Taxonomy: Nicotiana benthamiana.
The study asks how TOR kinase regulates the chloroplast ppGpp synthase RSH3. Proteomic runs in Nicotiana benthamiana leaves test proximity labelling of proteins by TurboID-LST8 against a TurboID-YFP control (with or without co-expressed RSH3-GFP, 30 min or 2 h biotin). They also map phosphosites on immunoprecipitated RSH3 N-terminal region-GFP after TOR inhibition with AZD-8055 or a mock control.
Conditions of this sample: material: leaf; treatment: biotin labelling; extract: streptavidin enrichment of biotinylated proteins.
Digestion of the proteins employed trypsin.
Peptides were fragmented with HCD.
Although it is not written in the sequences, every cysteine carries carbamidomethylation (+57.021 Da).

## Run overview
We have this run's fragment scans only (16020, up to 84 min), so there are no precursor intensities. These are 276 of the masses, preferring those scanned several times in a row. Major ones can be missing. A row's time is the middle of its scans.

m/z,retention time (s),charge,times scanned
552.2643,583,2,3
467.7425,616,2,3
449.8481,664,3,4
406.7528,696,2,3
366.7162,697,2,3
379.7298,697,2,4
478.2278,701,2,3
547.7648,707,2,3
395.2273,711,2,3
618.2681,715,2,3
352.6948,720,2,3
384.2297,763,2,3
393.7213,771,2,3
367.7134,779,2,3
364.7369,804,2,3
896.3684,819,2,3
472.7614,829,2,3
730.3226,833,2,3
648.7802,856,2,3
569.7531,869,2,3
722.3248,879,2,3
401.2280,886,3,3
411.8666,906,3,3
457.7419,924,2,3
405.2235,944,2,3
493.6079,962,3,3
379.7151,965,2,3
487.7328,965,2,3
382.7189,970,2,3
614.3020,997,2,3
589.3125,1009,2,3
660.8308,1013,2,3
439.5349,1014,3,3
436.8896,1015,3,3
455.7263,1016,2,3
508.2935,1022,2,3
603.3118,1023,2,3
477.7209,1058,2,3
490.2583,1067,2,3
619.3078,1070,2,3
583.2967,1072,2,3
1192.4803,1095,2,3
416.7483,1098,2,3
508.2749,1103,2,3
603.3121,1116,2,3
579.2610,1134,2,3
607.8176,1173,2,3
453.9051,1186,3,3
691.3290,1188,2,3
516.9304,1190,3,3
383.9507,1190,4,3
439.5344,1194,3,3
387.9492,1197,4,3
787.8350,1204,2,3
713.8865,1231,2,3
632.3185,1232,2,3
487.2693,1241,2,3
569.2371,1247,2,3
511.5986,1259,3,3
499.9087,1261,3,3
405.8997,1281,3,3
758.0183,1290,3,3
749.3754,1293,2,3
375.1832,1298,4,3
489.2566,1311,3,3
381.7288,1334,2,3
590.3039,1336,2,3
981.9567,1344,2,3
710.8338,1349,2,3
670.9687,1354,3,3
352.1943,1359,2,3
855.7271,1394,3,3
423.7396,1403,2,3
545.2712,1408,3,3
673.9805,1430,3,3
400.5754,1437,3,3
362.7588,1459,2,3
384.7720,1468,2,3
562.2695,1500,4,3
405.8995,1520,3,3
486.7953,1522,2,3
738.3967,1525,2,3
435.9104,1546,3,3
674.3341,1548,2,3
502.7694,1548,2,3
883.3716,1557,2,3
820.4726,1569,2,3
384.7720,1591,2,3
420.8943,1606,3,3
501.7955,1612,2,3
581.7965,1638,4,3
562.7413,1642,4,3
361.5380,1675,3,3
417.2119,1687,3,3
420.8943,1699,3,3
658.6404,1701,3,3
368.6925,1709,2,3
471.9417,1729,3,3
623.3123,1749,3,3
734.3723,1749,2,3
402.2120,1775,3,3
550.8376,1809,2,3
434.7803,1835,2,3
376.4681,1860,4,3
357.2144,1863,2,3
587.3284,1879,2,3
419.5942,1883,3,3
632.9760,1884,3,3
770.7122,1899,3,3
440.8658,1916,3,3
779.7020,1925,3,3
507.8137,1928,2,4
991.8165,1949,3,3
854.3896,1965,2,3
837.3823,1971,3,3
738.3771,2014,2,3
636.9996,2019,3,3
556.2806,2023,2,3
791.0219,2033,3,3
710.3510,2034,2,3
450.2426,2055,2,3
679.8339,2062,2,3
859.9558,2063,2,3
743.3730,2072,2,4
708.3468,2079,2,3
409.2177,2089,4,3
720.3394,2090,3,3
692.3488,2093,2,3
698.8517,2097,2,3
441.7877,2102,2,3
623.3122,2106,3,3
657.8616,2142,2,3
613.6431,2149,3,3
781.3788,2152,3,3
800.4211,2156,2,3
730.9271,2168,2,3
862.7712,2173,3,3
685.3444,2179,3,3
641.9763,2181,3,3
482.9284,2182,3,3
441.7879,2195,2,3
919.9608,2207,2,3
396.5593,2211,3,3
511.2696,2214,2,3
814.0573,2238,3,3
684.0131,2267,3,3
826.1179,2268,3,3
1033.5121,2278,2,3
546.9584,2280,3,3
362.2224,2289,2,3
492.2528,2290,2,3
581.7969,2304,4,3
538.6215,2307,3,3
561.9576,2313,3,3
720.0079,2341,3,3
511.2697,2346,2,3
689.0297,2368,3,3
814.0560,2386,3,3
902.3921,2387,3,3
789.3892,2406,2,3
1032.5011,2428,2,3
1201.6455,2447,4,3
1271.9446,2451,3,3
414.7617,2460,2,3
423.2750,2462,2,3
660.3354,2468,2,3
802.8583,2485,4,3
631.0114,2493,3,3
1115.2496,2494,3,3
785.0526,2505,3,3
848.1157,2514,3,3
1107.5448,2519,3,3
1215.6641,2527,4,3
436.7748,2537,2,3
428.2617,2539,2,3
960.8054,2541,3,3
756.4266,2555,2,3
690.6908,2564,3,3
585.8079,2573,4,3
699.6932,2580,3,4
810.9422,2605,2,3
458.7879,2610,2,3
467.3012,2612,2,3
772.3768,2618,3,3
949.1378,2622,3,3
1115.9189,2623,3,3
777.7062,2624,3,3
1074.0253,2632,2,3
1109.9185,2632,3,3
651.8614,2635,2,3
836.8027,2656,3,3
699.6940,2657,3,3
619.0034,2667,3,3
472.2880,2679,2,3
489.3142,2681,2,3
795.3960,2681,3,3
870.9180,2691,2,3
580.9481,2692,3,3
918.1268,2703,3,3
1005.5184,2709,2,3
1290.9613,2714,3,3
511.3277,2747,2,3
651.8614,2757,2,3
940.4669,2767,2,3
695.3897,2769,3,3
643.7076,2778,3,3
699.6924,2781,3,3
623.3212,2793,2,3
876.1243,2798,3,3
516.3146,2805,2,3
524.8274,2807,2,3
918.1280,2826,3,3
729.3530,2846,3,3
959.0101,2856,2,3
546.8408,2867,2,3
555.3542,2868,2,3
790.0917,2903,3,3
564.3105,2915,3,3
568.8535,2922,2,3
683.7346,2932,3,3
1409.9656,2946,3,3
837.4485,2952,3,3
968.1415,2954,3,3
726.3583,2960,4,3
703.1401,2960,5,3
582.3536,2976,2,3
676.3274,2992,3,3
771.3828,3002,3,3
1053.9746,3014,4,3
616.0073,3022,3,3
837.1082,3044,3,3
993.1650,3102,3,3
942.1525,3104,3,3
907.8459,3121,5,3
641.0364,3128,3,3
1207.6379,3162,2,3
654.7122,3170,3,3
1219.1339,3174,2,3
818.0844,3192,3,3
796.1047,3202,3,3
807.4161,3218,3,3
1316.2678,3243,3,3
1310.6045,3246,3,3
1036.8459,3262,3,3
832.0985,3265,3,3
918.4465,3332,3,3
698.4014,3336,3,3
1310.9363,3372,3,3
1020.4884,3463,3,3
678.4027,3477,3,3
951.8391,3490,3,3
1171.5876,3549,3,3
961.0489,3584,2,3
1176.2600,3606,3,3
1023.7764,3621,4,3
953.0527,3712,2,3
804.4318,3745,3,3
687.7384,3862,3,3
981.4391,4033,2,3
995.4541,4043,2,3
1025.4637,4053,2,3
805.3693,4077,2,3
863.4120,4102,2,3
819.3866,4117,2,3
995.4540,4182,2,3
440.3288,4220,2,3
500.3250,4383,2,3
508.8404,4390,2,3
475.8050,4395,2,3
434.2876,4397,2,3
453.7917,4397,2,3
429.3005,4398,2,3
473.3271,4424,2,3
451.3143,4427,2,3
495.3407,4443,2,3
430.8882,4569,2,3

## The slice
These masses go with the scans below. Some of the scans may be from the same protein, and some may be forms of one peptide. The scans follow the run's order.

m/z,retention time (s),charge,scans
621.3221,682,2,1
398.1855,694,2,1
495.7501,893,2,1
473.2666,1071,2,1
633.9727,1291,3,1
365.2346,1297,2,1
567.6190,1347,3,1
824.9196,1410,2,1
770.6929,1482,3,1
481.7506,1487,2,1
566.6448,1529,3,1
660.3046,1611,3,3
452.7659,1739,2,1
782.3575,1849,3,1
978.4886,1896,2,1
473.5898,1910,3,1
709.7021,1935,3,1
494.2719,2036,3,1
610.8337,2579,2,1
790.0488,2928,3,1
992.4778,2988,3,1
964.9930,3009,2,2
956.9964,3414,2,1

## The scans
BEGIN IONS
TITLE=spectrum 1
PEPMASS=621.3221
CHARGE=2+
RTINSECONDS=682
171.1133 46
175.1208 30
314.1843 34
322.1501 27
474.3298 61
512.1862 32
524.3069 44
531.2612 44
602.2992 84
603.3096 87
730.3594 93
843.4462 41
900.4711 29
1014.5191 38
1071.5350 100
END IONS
Leading candidate: VAGGGGLQAQNNR
Assignment confidence: 99%
Other possibilities: none close
Fragment ions: {"1071.5350": "y11", "730.3594": "y6", "602.2992": "y5", "171.1133": "b2", "531.2612": "y4", "843.4462": "y7", "1014.5191": "y10", "175.1208": "y1", "900.4711": "y8"}

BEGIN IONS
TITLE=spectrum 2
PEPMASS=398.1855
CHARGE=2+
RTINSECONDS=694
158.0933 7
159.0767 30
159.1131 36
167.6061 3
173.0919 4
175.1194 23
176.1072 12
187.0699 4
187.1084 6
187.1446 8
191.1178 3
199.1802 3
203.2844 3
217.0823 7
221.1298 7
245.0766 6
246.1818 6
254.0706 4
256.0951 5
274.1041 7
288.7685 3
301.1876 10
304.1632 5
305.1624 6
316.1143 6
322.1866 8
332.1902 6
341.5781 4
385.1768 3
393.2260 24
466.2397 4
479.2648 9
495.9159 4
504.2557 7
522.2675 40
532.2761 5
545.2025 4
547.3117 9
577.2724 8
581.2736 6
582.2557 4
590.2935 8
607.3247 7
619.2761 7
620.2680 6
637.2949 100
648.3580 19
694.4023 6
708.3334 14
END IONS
Leading candidate: SADEAFR
Assignment confidence: 99%
Other possibilities: none close
Fragment ions: {"637.2949": "y5", "522.2675": "y4", "159.0767": "b2", "393.2260": "y3", "175.1194": "y1", "708.3334": "y6", "322.1866": "y2", "274.1041": "b3", "504.2557": "y4-H2O", "158.0933": "y1-NH3", "217.0823": "int DE-CO", "316.1143": "int ADE", "305.1624": "y2-NH3", "245.0766": "int DE", "620.2680": "y5-NH3", "256.0951": "b3-H2O", "187.0699": "int AD"}

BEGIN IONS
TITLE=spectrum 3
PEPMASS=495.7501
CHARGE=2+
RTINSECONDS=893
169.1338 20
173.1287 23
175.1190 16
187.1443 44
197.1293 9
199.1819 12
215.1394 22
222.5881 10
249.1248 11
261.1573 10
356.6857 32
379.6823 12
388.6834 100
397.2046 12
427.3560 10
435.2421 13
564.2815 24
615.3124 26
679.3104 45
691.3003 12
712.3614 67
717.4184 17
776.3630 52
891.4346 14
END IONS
Leading candidate: LTPDEM(+15.99)LR
Assignment confidence: 99%
Other possibilities: none close
Fragment ions: {"388.6834": "y6^2+", "712.3614": "y6-CH4SO", "776.3630": "y6", "679.3104": "y5", "187.1443": "a2", "356.6857": "y6-CH4SO^2+", "615.3124": "y5-CH4SO", "564.2815": "y4", "215.1394": "b2", "175.1190": "y1", "435.2421": "y3", "379.6823": "y6-H2O^2+", "197.1293": "b2-H2O"}

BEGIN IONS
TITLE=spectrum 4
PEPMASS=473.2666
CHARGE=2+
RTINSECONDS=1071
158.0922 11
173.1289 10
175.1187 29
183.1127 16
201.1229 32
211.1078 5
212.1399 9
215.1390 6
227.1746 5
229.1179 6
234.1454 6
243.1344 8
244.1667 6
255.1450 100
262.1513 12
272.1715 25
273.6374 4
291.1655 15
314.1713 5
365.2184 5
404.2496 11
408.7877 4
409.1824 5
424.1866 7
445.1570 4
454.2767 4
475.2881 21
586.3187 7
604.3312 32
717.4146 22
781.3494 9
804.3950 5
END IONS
Leading candidate: EVIEALGSK
Assignment confidence: 99%
Other possibilities: none close
Fragment ions: {"604.3312": "y6", "201.1229": "a2", "717.4146": "y7", "475.2881": "y5", "291.1655": "y3", "404.2496": "y4", "586.3187": "y6-H2O", "234.1454": "y2", "229.1179": "b2", "314.1713": "int IEA", "211.1078": "b2-H2O"}

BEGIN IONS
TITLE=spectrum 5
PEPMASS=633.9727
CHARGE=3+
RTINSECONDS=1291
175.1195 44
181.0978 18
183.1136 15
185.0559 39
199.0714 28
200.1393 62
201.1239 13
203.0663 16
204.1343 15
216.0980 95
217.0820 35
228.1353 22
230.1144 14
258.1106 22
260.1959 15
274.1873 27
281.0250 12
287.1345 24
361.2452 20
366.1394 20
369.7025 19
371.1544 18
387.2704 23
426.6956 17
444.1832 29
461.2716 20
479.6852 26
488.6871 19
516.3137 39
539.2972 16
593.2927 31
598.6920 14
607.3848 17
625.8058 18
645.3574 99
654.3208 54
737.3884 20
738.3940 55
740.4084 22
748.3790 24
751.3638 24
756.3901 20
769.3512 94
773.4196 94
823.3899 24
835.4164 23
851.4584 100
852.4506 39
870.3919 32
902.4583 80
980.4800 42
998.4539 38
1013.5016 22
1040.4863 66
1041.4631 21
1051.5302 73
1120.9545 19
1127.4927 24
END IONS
Leading candidate: DDGRPIDTQEQEELVR
Assignment confidence: 99%
Other possibilities: none close
Fragment ions: {"645.3574": "y5", "769.3512": "b7", "773.4196": "y6", "902.4583": "y7", "654.3208": "b6", "175.1195": "y1", "516.3137": "y4", "998.4539": "b9", "870.3919": "b8", "444.1832": "b4", "274.1873": "y2", "1127.4927": "b10", "387.2704": "y3", "1013.5016": "y8-NH3", "756.3901": "y6-NH3", "426.6956": "b8-H2O^2+", "203.0663": "a2"}

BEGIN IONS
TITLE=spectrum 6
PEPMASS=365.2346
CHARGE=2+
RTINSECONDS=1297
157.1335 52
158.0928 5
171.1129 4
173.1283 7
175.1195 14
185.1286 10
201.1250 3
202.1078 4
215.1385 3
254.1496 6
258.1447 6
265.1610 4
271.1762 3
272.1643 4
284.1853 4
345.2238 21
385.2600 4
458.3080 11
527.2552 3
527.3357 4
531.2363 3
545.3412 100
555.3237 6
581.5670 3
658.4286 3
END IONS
Leading candidate: ALSLGIR
Assignment confidence: 99%
Other possibilities: none close
Fragment ions: {"545.3412": "y5", "157.1335": "a2", "345.2238": "y3", "175.1195": "y1", "458.3080": "y4", "185.1286": "b2", "173.1283": "int LS-CO", "258.1447": "int SLG", "254.1496": "b3-H2O", "158.0928": "y1-NH3", "527.3357": "y5-H2O", "171.1129": "int LG", "272.1643": "b3", "658.4286": "y6", "201.1250": "int LS", "271.1762": "y2-NH3"}

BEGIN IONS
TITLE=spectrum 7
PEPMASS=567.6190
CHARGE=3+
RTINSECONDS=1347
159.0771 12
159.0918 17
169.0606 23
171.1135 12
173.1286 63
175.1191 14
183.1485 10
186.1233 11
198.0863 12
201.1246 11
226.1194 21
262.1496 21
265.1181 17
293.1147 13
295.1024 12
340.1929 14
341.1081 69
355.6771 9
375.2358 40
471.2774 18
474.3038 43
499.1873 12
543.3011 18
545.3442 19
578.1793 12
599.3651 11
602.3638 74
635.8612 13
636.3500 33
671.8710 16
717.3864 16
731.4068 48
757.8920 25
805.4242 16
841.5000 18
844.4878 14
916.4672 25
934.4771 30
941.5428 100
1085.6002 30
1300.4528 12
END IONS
Leading candidate: EGGDASDKPLEGAVLSR
Assignment confidence: 99%
Other possibilities: none close
Fragment ions: {"941.5428": "y9", "602.3638": "y6", "341.1081": "b4-H2O", "173.1286": "int LS-CO", "731.4068": "y7", "474.3038": "y4", "375.2358": "y3", "636.3500": "y12^2+", "757.8920": "y15^2+", "169.0606": "b2-H2O", "262.1496": "y2", "545.3442": "y5", "471.2774": "y9^2+", "671.8710": "y13^2+", "175.1191": "y1", "844.4878": "y8", "159.0771": "a2", "171.1135": "int AV", "201.1246": "int LS"}

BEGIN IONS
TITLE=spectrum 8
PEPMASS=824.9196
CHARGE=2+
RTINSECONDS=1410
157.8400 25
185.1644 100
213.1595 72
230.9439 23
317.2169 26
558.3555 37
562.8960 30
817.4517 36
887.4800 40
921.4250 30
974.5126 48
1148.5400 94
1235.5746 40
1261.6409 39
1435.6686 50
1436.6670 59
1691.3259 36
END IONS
Leading candidate: VIAENM(+15.99)SAEEIQGLK via the M+1 peak
Assignment confidence: 90%
Other possibilities: none close
Fragment ions: {"185.1644": "a2", "213.1595": "b2", "1436.6670": "y13 iso1", "1435.6686": "y13", "974.5126": "y9", "887.4800": "y8", "558.3555": "y5", "317.2169": "y3"}

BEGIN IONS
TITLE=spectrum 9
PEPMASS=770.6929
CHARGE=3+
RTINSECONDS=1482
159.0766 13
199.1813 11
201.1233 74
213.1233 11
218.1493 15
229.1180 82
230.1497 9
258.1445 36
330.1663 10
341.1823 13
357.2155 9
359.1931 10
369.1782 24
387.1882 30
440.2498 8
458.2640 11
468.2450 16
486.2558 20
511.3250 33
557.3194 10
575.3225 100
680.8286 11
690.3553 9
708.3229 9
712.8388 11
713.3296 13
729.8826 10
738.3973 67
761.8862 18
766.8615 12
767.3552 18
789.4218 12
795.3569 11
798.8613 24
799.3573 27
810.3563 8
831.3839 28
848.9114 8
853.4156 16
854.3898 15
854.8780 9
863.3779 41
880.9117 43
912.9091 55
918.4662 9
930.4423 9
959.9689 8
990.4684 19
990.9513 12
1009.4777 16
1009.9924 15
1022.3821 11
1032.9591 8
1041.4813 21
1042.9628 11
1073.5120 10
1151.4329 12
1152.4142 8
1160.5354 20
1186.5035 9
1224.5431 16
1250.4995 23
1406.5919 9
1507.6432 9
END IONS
Leading candidate: VETGVVEGDTVSM(+15.99)HYDPM(+15.99)IAK
Assignment confidence: 99%
Other possibilities: none close
Fragment ions: {"575.3225": "y5", "229.1180": "b2", "201.1233": "a2", "912.9091": "y16^2+", "880.9117": "y16-CH4SO^2+", "863.3779": "y15^2+", "258.1445": "int TGV", "511.3250": "y5-CH4SO", "387.1882": "b4", "831.3839": "y15-CH4SO^2+", "799.3573": "y14^2+ iso1", "798.8613": "y14^2+", "369.1782": "b4-H2O", "1041.4813": "y19^2+", "1160.5354": "y10-CH4SO", "486.2558": "b5", "990.4684": "y8", "1009.4777": "y19-CH4SO^2+", "1224.5431": "y10", "468.2450": "b5-H2O", "853.4156": "y7", "218.1493": "y2", "159.0766": "int TG", "766.8615": "y14-CH4SO^2+", "990.9513": "y18^2+", "712.8388": "y12^2+", "680.8286": "y12-CH4SO^2+", "458.2640": "a5", "1073.5120": "y9-CH4SO", "330.1663": "b3", "359.1931": "a4", "357.2155": "int TGVV", "690.3553": "y6", "854.8780": "y15-NH3^2+", "1032.9591": "y19-NH3^2+"}

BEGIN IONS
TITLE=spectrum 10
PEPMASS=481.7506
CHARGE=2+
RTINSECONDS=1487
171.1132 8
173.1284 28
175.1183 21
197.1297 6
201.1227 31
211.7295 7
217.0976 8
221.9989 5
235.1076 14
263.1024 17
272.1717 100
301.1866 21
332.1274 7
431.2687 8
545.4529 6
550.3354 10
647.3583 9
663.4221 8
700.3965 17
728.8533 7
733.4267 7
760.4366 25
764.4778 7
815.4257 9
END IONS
Leading candidate: FDSLIDPR
Assignment confidence: 98%
Other possibilities: none close
Fragment ions: {"272.1717": "y2", "201.1227": "int SL", "173.1284": "int SL-CO", "175.1183": "y1", "263.1024": "b2", "700.3965": "y6", "235.1076": "a2", "815.4257": "y7", "332.1274": "b3-H2O"}

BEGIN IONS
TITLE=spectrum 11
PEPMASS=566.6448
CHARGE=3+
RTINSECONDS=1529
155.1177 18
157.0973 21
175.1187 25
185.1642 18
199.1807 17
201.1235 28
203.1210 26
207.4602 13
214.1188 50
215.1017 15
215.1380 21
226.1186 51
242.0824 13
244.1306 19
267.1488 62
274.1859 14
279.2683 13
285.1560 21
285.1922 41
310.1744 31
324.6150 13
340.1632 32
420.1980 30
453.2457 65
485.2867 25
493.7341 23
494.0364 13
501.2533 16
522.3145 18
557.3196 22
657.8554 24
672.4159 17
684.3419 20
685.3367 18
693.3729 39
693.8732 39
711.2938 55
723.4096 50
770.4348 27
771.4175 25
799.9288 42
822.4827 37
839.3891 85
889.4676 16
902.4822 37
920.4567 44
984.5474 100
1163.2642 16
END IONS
Leading candidate: VGGVASDKPLDNAVLSR
Assignment confidence: 90%
Other possibilities: none close
Fragment ions: {"984.5474": "y9", "453.2457": "b6-H2O", "214.1188": "b3", "799.9288": "y16^2+", "693.8732": "y13^2+ iso1", "693.3729": "y13^2+", "175.1187": "y1", "771.4175": "y15^2+", "657.8554": "y12^2+", "285.1560": "int NAV", "157.0973": "b2"}

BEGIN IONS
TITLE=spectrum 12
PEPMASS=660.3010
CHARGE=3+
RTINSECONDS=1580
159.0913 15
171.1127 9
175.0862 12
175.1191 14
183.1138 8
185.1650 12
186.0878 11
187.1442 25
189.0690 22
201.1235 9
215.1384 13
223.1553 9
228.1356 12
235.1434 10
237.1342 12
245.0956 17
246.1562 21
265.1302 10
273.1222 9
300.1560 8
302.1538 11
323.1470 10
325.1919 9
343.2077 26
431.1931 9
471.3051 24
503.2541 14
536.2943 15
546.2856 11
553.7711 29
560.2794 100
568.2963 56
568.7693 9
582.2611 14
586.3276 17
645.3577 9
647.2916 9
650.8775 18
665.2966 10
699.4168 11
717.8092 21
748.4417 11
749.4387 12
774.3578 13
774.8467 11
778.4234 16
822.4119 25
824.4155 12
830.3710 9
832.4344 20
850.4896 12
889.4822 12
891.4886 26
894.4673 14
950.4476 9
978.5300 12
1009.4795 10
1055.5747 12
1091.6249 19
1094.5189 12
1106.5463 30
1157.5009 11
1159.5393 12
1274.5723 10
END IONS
Leading candidate: MGLEICDDDETIDKPAR via the M+1 peak
Assignment confidence: 99%
Other possibilities: none close
Fragment ions: {"343.2077": "y3", "471.3051": "y4", "189.0690": "b2", "717.8092": "y12^2+", "246.1562": "y2", "586.3276": "y5", "175.1191": "y1", "774.3578": "y13^2+", "1159.5393": "y10", "302.1538": "b3", "699.4168": "y6", "1274.5723": "y11", "431.1931": "b4", "830.3710": "y14-NH3^2+", "300.1560": "int GLE"}

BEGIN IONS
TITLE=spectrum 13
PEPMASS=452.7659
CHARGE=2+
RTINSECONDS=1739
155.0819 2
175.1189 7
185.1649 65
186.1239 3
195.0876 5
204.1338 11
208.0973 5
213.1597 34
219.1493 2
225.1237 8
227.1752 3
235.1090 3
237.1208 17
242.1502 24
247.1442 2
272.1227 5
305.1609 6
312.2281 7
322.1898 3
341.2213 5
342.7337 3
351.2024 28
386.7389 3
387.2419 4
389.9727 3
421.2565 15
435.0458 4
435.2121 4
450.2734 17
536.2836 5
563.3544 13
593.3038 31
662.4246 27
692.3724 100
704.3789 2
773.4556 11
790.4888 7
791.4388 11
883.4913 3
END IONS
Leading candidate: LVVGDVFR
Assignment confidence: 99%
Other possibilities: none close
Fragment ions: {"692.3724": "y6", "185.1649": "a2", "213.1597": "b2", "593.3038": "y5", "421.2565": "y3", "791.4388": "y7", "175.1189": "y1", "312.2281": "b3", "305.1609": "y2-NH3", "272.1227": "int VGD", "536.2836": "y4", "322.1898": "y2", "219.1493": "int VF-CO", "247.1442": "int VF"}

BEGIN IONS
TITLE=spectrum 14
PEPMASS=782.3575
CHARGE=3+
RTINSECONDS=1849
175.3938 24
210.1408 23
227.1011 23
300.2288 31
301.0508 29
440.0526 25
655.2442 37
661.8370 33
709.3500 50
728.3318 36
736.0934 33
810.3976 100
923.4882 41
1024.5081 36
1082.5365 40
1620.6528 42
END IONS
Leading candidate: AM(+15.99)FHNIDTDNSGTITYEELR via the M+2 peak
Assignment confidence: 50%
Other possibilities: AMFH(+15.99)NIDTDNSGTITYEELR via the M+2 peak, 5%
Same sequence; the site is what is uncertain.
Fragment ions (best match): {"810.3976": "y6", "709.3500": "y5", "923.4882": "y7"}

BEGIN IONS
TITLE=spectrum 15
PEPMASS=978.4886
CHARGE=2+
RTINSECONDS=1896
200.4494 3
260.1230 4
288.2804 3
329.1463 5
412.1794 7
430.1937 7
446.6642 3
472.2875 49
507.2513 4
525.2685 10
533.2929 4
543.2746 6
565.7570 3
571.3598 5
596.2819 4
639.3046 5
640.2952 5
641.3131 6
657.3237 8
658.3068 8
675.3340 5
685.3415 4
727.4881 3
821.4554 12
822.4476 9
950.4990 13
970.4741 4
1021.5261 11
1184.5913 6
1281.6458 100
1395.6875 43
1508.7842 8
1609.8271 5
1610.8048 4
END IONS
Leading candidate: TGTSTLNPYAESYVPISR
Assignment confidence: 99%
Other possibilities: none close
Fragment ions: {"1281.6458": "y11", "472.2875": "y4", "1395.6875": "y12", "950.4990": "y8", "821.4554": "y7", "1021.5261": "y9", "1508.7842": "y13", "657.3237": "b7-H2O", "658.3068": "b7-NH3", "430.1937": "b5-H2O", "543.2746": "b6-H2O", "1184.5913": "y10", "675.3340": "b7", "329.1463": "b4-H2O", "1609.8271": "y14", "571.3598": "y5", "260.1230": "b3"}

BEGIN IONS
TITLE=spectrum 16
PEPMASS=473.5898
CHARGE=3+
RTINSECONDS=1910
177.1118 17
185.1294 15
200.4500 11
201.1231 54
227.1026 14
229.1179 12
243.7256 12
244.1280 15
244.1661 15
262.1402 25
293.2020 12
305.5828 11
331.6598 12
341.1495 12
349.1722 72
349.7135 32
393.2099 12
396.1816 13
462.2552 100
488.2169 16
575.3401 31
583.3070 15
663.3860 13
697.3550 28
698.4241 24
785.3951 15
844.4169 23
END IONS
Leading candidate: DLKPENFLLSDK
Assignment confidence: 99%
Other possibilities: none close
Fragment ions: {"462.2552": "y4", "349.1722": "y3", "201.1231": "a2", "575.3401": "y5", "697.3550": "b6", "262.1402": "y2", "844.4169": "b7", "488.2169": "int PENF", "244.1280": "y2-H2O", "583.3070": "b5", "227.1026": "int PE", "229.1179": "b2"}

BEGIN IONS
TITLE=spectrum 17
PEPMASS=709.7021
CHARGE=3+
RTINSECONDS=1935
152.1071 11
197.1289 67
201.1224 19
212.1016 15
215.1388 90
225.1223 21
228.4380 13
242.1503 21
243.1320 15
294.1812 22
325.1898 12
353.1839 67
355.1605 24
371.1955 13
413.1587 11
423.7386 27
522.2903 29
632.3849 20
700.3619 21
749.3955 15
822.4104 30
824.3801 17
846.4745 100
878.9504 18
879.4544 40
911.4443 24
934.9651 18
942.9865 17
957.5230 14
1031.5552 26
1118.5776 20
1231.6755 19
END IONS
Leading candidate: EIQIM(+15.99)QHLSGQPNIVEFK
Assignment confidence: 99%
Other possibilities: none close
Fragment ions: {"846.4745": "y7", "215.1388": "a2", "353.1839": "b3-H2O", "822.4104": "y14^2+", "522.2903": "y4", "423.7386": "y7^2+", "1031.5552": "y9", "294.1812": "y2", "242.1503": "int IQ", "700.3619": "int PNIVEF", "225.1223": "b2-H2O", "1118.5776": "y10", "201.1224": "int LS", "1231.6755": "y11", "878.9504": "y15^2+", "942.9865": "y16^2+", "243.1320": "b2", "212.1016": "int PN", "957.5230": "y8-NH3", "371.1955": "b3", "413.1587": "int M(+15.99)QH"}

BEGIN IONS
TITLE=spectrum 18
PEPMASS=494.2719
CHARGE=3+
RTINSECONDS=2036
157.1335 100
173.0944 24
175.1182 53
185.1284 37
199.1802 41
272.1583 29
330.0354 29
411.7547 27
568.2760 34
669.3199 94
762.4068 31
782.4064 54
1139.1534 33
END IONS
Leading candidate: ALTAASAIITYTER
Assignment confidence: 90%
Other possibilities: none close
Fragment ions: {"157.1335": "a2", "669.3199": "y5", "782.4064": "y6", "175.1182": "y1", "185.1284": "b2", "568.2760": "y4", "272.1583": "int SAI"}

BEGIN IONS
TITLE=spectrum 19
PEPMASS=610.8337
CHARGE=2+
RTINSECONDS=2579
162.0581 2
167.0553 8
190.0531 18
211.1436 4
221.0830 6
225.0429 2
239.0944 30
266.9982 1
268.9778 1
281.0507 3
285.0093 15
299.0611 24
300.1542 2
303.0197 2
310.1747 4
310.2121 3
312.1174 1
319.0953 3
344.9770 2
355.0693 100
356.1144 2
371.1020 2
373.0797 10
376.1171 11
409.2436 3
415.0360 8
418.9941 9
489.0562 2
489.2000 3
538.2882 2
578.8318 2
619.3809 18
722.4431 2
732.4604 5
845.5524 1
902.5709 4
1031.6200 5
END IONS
Leading candidate: (+42.01)-M(+15.99)EGLIPLVYK
Assignment confidence: 99%
Other possibilities: none close
Fragment ions: {"190.0531": "b1", "619.3809": "y5", "376.1171": "b3", "1031.6200": "y9", "732.4604": "y6", "310.1747": "y2", "902.5709": "y8", "409.2436": "y3", "319.0953": "b2", "489.2000": "b4", "310.2121": "int PLV", "300.1542": "int EGL", "162.0581": "a1", "538.2882": "b5-CH4SO", "578.8318": "parent-CH4SO^2+", "845.5524": "y7", "312.1174": "b3-CH4SO"}

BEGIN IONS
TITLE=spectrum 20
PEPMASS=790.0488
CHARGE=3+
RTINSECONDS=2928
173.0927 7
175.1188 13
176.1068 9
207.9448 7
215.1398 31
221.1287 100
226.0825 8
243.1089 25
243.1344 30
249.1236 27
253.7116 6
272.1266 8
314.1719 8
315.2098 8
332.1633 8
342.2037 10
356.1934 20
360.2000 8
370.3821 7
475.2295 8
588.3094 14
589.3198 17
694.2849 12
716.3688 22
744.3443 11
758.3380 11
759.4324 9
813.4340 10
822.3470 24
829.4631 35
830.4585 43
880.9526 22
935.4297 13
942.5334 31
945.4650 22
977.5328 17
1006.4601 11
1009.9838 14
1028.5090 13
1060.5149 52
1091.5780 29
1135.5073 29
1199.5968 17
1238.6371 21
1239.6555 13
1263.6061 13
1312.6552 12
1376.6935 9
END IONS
Leading candidate: TFTEEAEALLKEAIQEQM(+15.99)DR
Assignment confidence: 99%
Other possibilities: none close
Fragment ions: {"221.1287": "a2", "1060.5149": "y18^2+", "1135.5073": "y9", "249.1236": "b2", "822.3470": "y6", "945.4650": "y16^2+", "880.9526": "y15^2+", "1199.5968": "y10-CH4SO", "1009.9838": "y17^2+", "935.4297": "y7", "1028.5090": "y18-CH4SO^2+", "1263.6061": "y10", "175.1188": "y1", "694.2849": "y5", "1006.4601": "y8", "1376.6935": "y11", "272.1266": "int AEA", "314.1719": "int EAL", "332.1633": "b3-H2O"}

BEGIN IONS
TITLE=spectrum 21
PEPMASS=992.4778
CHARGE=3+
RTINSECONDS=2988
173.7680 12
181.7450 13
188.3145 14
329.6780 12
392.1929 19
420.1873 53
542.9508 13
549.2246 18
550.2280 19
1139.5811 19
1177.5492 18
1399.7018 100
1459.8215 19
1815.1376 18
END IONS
Leading candidate: unknown

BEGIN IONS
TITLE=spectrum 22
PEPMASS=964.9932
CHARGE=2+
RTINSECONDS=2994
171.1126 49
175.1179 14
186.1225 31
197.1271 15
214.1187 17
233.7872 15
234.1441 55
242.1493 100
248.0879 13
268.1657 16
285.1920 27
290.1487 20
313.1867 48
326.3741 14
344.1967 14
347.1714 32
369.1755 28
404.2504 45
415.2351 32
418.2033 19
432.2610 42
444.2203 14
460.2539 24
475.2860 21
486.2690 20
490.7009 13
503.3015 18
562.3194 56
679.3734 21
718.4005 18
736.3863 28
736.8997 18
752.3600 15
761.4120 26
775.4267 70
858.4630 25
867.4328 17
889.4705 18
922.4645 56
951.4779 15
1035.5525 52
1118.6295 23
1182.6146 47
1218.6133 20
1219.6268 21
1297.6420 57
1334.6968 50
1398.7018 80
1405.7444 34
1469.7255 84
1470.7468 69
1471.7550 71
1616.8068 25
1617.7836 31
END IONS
Leading candidate: GLAAFATDFLM(+15.99)GGVSAAVSK
Assignment confidence: 99%
Other possibilities: none close
Fragment ions: {"242.1493": "b3", "1469.7255": "y15", "1398.7018": "y14", "775.4267": "y9", "1297.6420": "y13", "562.3194": "y6", "922.4645": "y10", "234.1441": "y2", "1035.5525": "y11", "1334.6968": "y14-CH4SO", "171.1126": "b2", "313.1867": "b4", "1182.6146": "y12", "404.2504": "y4", "432.2610": "a5", "285.1920": "a4", "858.4630": "y10-CH4SO", "1616.8068": "y16", "460.2539": "b5", "475.2860": "y5", "290.1487": "int AAF", "718.4005": "y8", "214.1187": "int GGV"}

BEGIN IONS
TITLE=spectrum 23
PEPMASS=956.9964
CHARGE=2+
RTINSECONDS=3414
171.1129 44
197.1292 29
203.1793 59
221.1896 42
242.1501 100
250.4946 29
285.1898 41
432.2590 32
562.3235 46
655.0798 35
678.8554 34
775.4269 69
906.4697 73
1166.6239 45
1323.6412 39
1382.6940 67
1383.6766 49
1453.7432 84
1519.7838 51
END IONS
Against scan 22, this peptide measures about 15.99 Da lighter. Recurring here: scan 22's b2, b3, y6 and y9. Shifted by that mass: that scan's y10 to 906.4697, y12 to 1166.6239, y14 to 1382.6940, y15 to 1453.7432.
Leading candidate: GLAAFATDFLMGGVSAAVSK
Assignment confidence: 90%
Other possibilities: none close
Fragment ions: {"242.1501": "b3", "1453.7432": "y15", "906.4697": "y10", "775.4269": "y9", "1382.6940": "y14", "562.3235": "y6", "1166.6239": "y12", "171.1129": "b2"}

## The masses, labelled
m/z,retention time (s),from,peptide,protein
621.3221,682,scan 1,VAGGGGLQAQNNR,Uncharacterized protein LOC104225523 (A0A1U7WEH8)
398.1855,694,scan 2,SADEAFR,"Methylcrotonoyl-CoA carboxylase subunit alpha, mitochondrial isoform X1 (A0A1S4ACE0)"
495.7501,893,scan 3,LTPDEM(+15.99)LR,Uncharacterized protein LOC104240013 (A0A1U7Y1J2)
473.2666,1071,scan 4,EVIEALGSK,Glyoxylate/hydroxypyruvate/pyruvate reductase 2KGR-like (A0A1S4C5C0)
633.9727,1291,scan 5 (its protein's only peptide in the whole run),DDGRPIDTQEQEELVR,Uncharacterized protein LOC104221652 (A0A1U7W8S7) (rests on one peptide)
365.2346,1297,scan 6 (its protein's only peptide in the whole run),ALSLGIR,atp6 (rests on one peptide)
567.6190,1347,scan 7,EGGDASDKPLEGAVLSR,non-specific serine/threonine protein kinase (A0A1U7Y9E9)
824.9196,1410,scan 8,VIAENM(+15.99)SAEEIQGLK via the M+1 peak,a variant or close relative of non-specific serine/threonine protein kinase (A0A1U7Y9E9)
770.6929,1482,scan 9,VETGVVEGDTVSM(+15.99)HYDPM(+15.99)IAK,"Methylcrotonoyl-CoA carboxylase subunit alpha, mitochondrial isoform X1 (A0A1S4ACE0)"
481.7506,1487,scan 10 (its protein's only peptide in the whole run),FDSLIDPR,non-specific serine/threonine protein kinase (A0A1U7X440) (rests on one peptide)
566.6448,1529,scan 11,VGGVASDKPLDNAVLSR,a variant or close relative of non-specific serine/threonine protein kinase (A0A1U7Y9E9)
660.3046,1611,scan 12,MGLEICDDDETIDKPAR via the M+1 peak,"a variant or close relative of Methylcrotonoyl-CoA carboxylase subunit alpha, mitochondrial isoform X1 (A0A1S4ACE0)"
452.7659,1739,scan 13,LVVGDVFR,Transmembrane 9 superfamily member (A0A1U7W6T4)
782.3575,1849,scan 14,AM(+15.99)FHNIDTDNSGTITYEELR via the M+2 peak (uncertain),"non-specific serine/threonine protein kinase (A0A1U7Y9E9), if the peptide is right"
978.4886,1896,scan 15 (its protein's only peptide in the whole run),TGTSTLNPYAESYVPISR,Polyadenylate-binding protein-interacting protein 6-like (A0A1U7YXA4) (rests on one peptide)
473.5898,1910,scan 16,DLKPENFLLSDK,non-specific serine/threonine protein kinase (A0A1U7Y9E9)
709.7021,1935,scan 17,EIQIM(+15.99)QHLSGQPNIVEFK,non-specific serine/threonine protein kinase (A0A1U7Y9E9)
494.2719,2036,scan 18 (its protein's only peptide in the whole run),ALTAASAIITYTER,Root phototropism protein 2 (A0A1U7WIK7) (rests on one peptide)
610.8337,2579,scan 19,(+42.01)-M(+15.99)EGLIPLVYK,Uncharacterized protein LOC104225523 (A0A1U7WEH8)
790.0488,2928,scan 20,TFTEEAEALLKEAIQEQM(+15.99)DR,atpA
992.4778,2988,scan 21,no label,-
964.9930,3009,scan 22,GLAAFATDFLM(+15.99)GGVSAAVSK,ADP/ATP translocase (A0A1U7VG88)
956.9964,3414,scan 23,GLAAFATDFLMGGVSAAVSK,ADP/ATP translocase (A0A1U7VG88)

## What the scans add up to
- Scans 1 and 19: 2 peptides of Uncharacterized protein LOC104225523 (LOC104225523, A0A1U7WEH8, Nicotiana sylvestris). These scans cover residues 1-10 and 56-68 of its 114 residues.
- Scans 2, 9 and 12: 3 peptides of Methylcrotonoyl-CoA carboxylase subunit alpha, mitochondrial isoform X1 (LOC107796067, A0A1S4ACE0, Nicotiana tabacum) or of its close relatives.
- Scans 7, 8, 11, 16 and 17: 5 peptides of non-specific serine/threonine protein kinase (LOC104244774, A0A1U7Y9E9, Nicotiana sylvestris) or of its close relatives. Scan 14 may belong here too.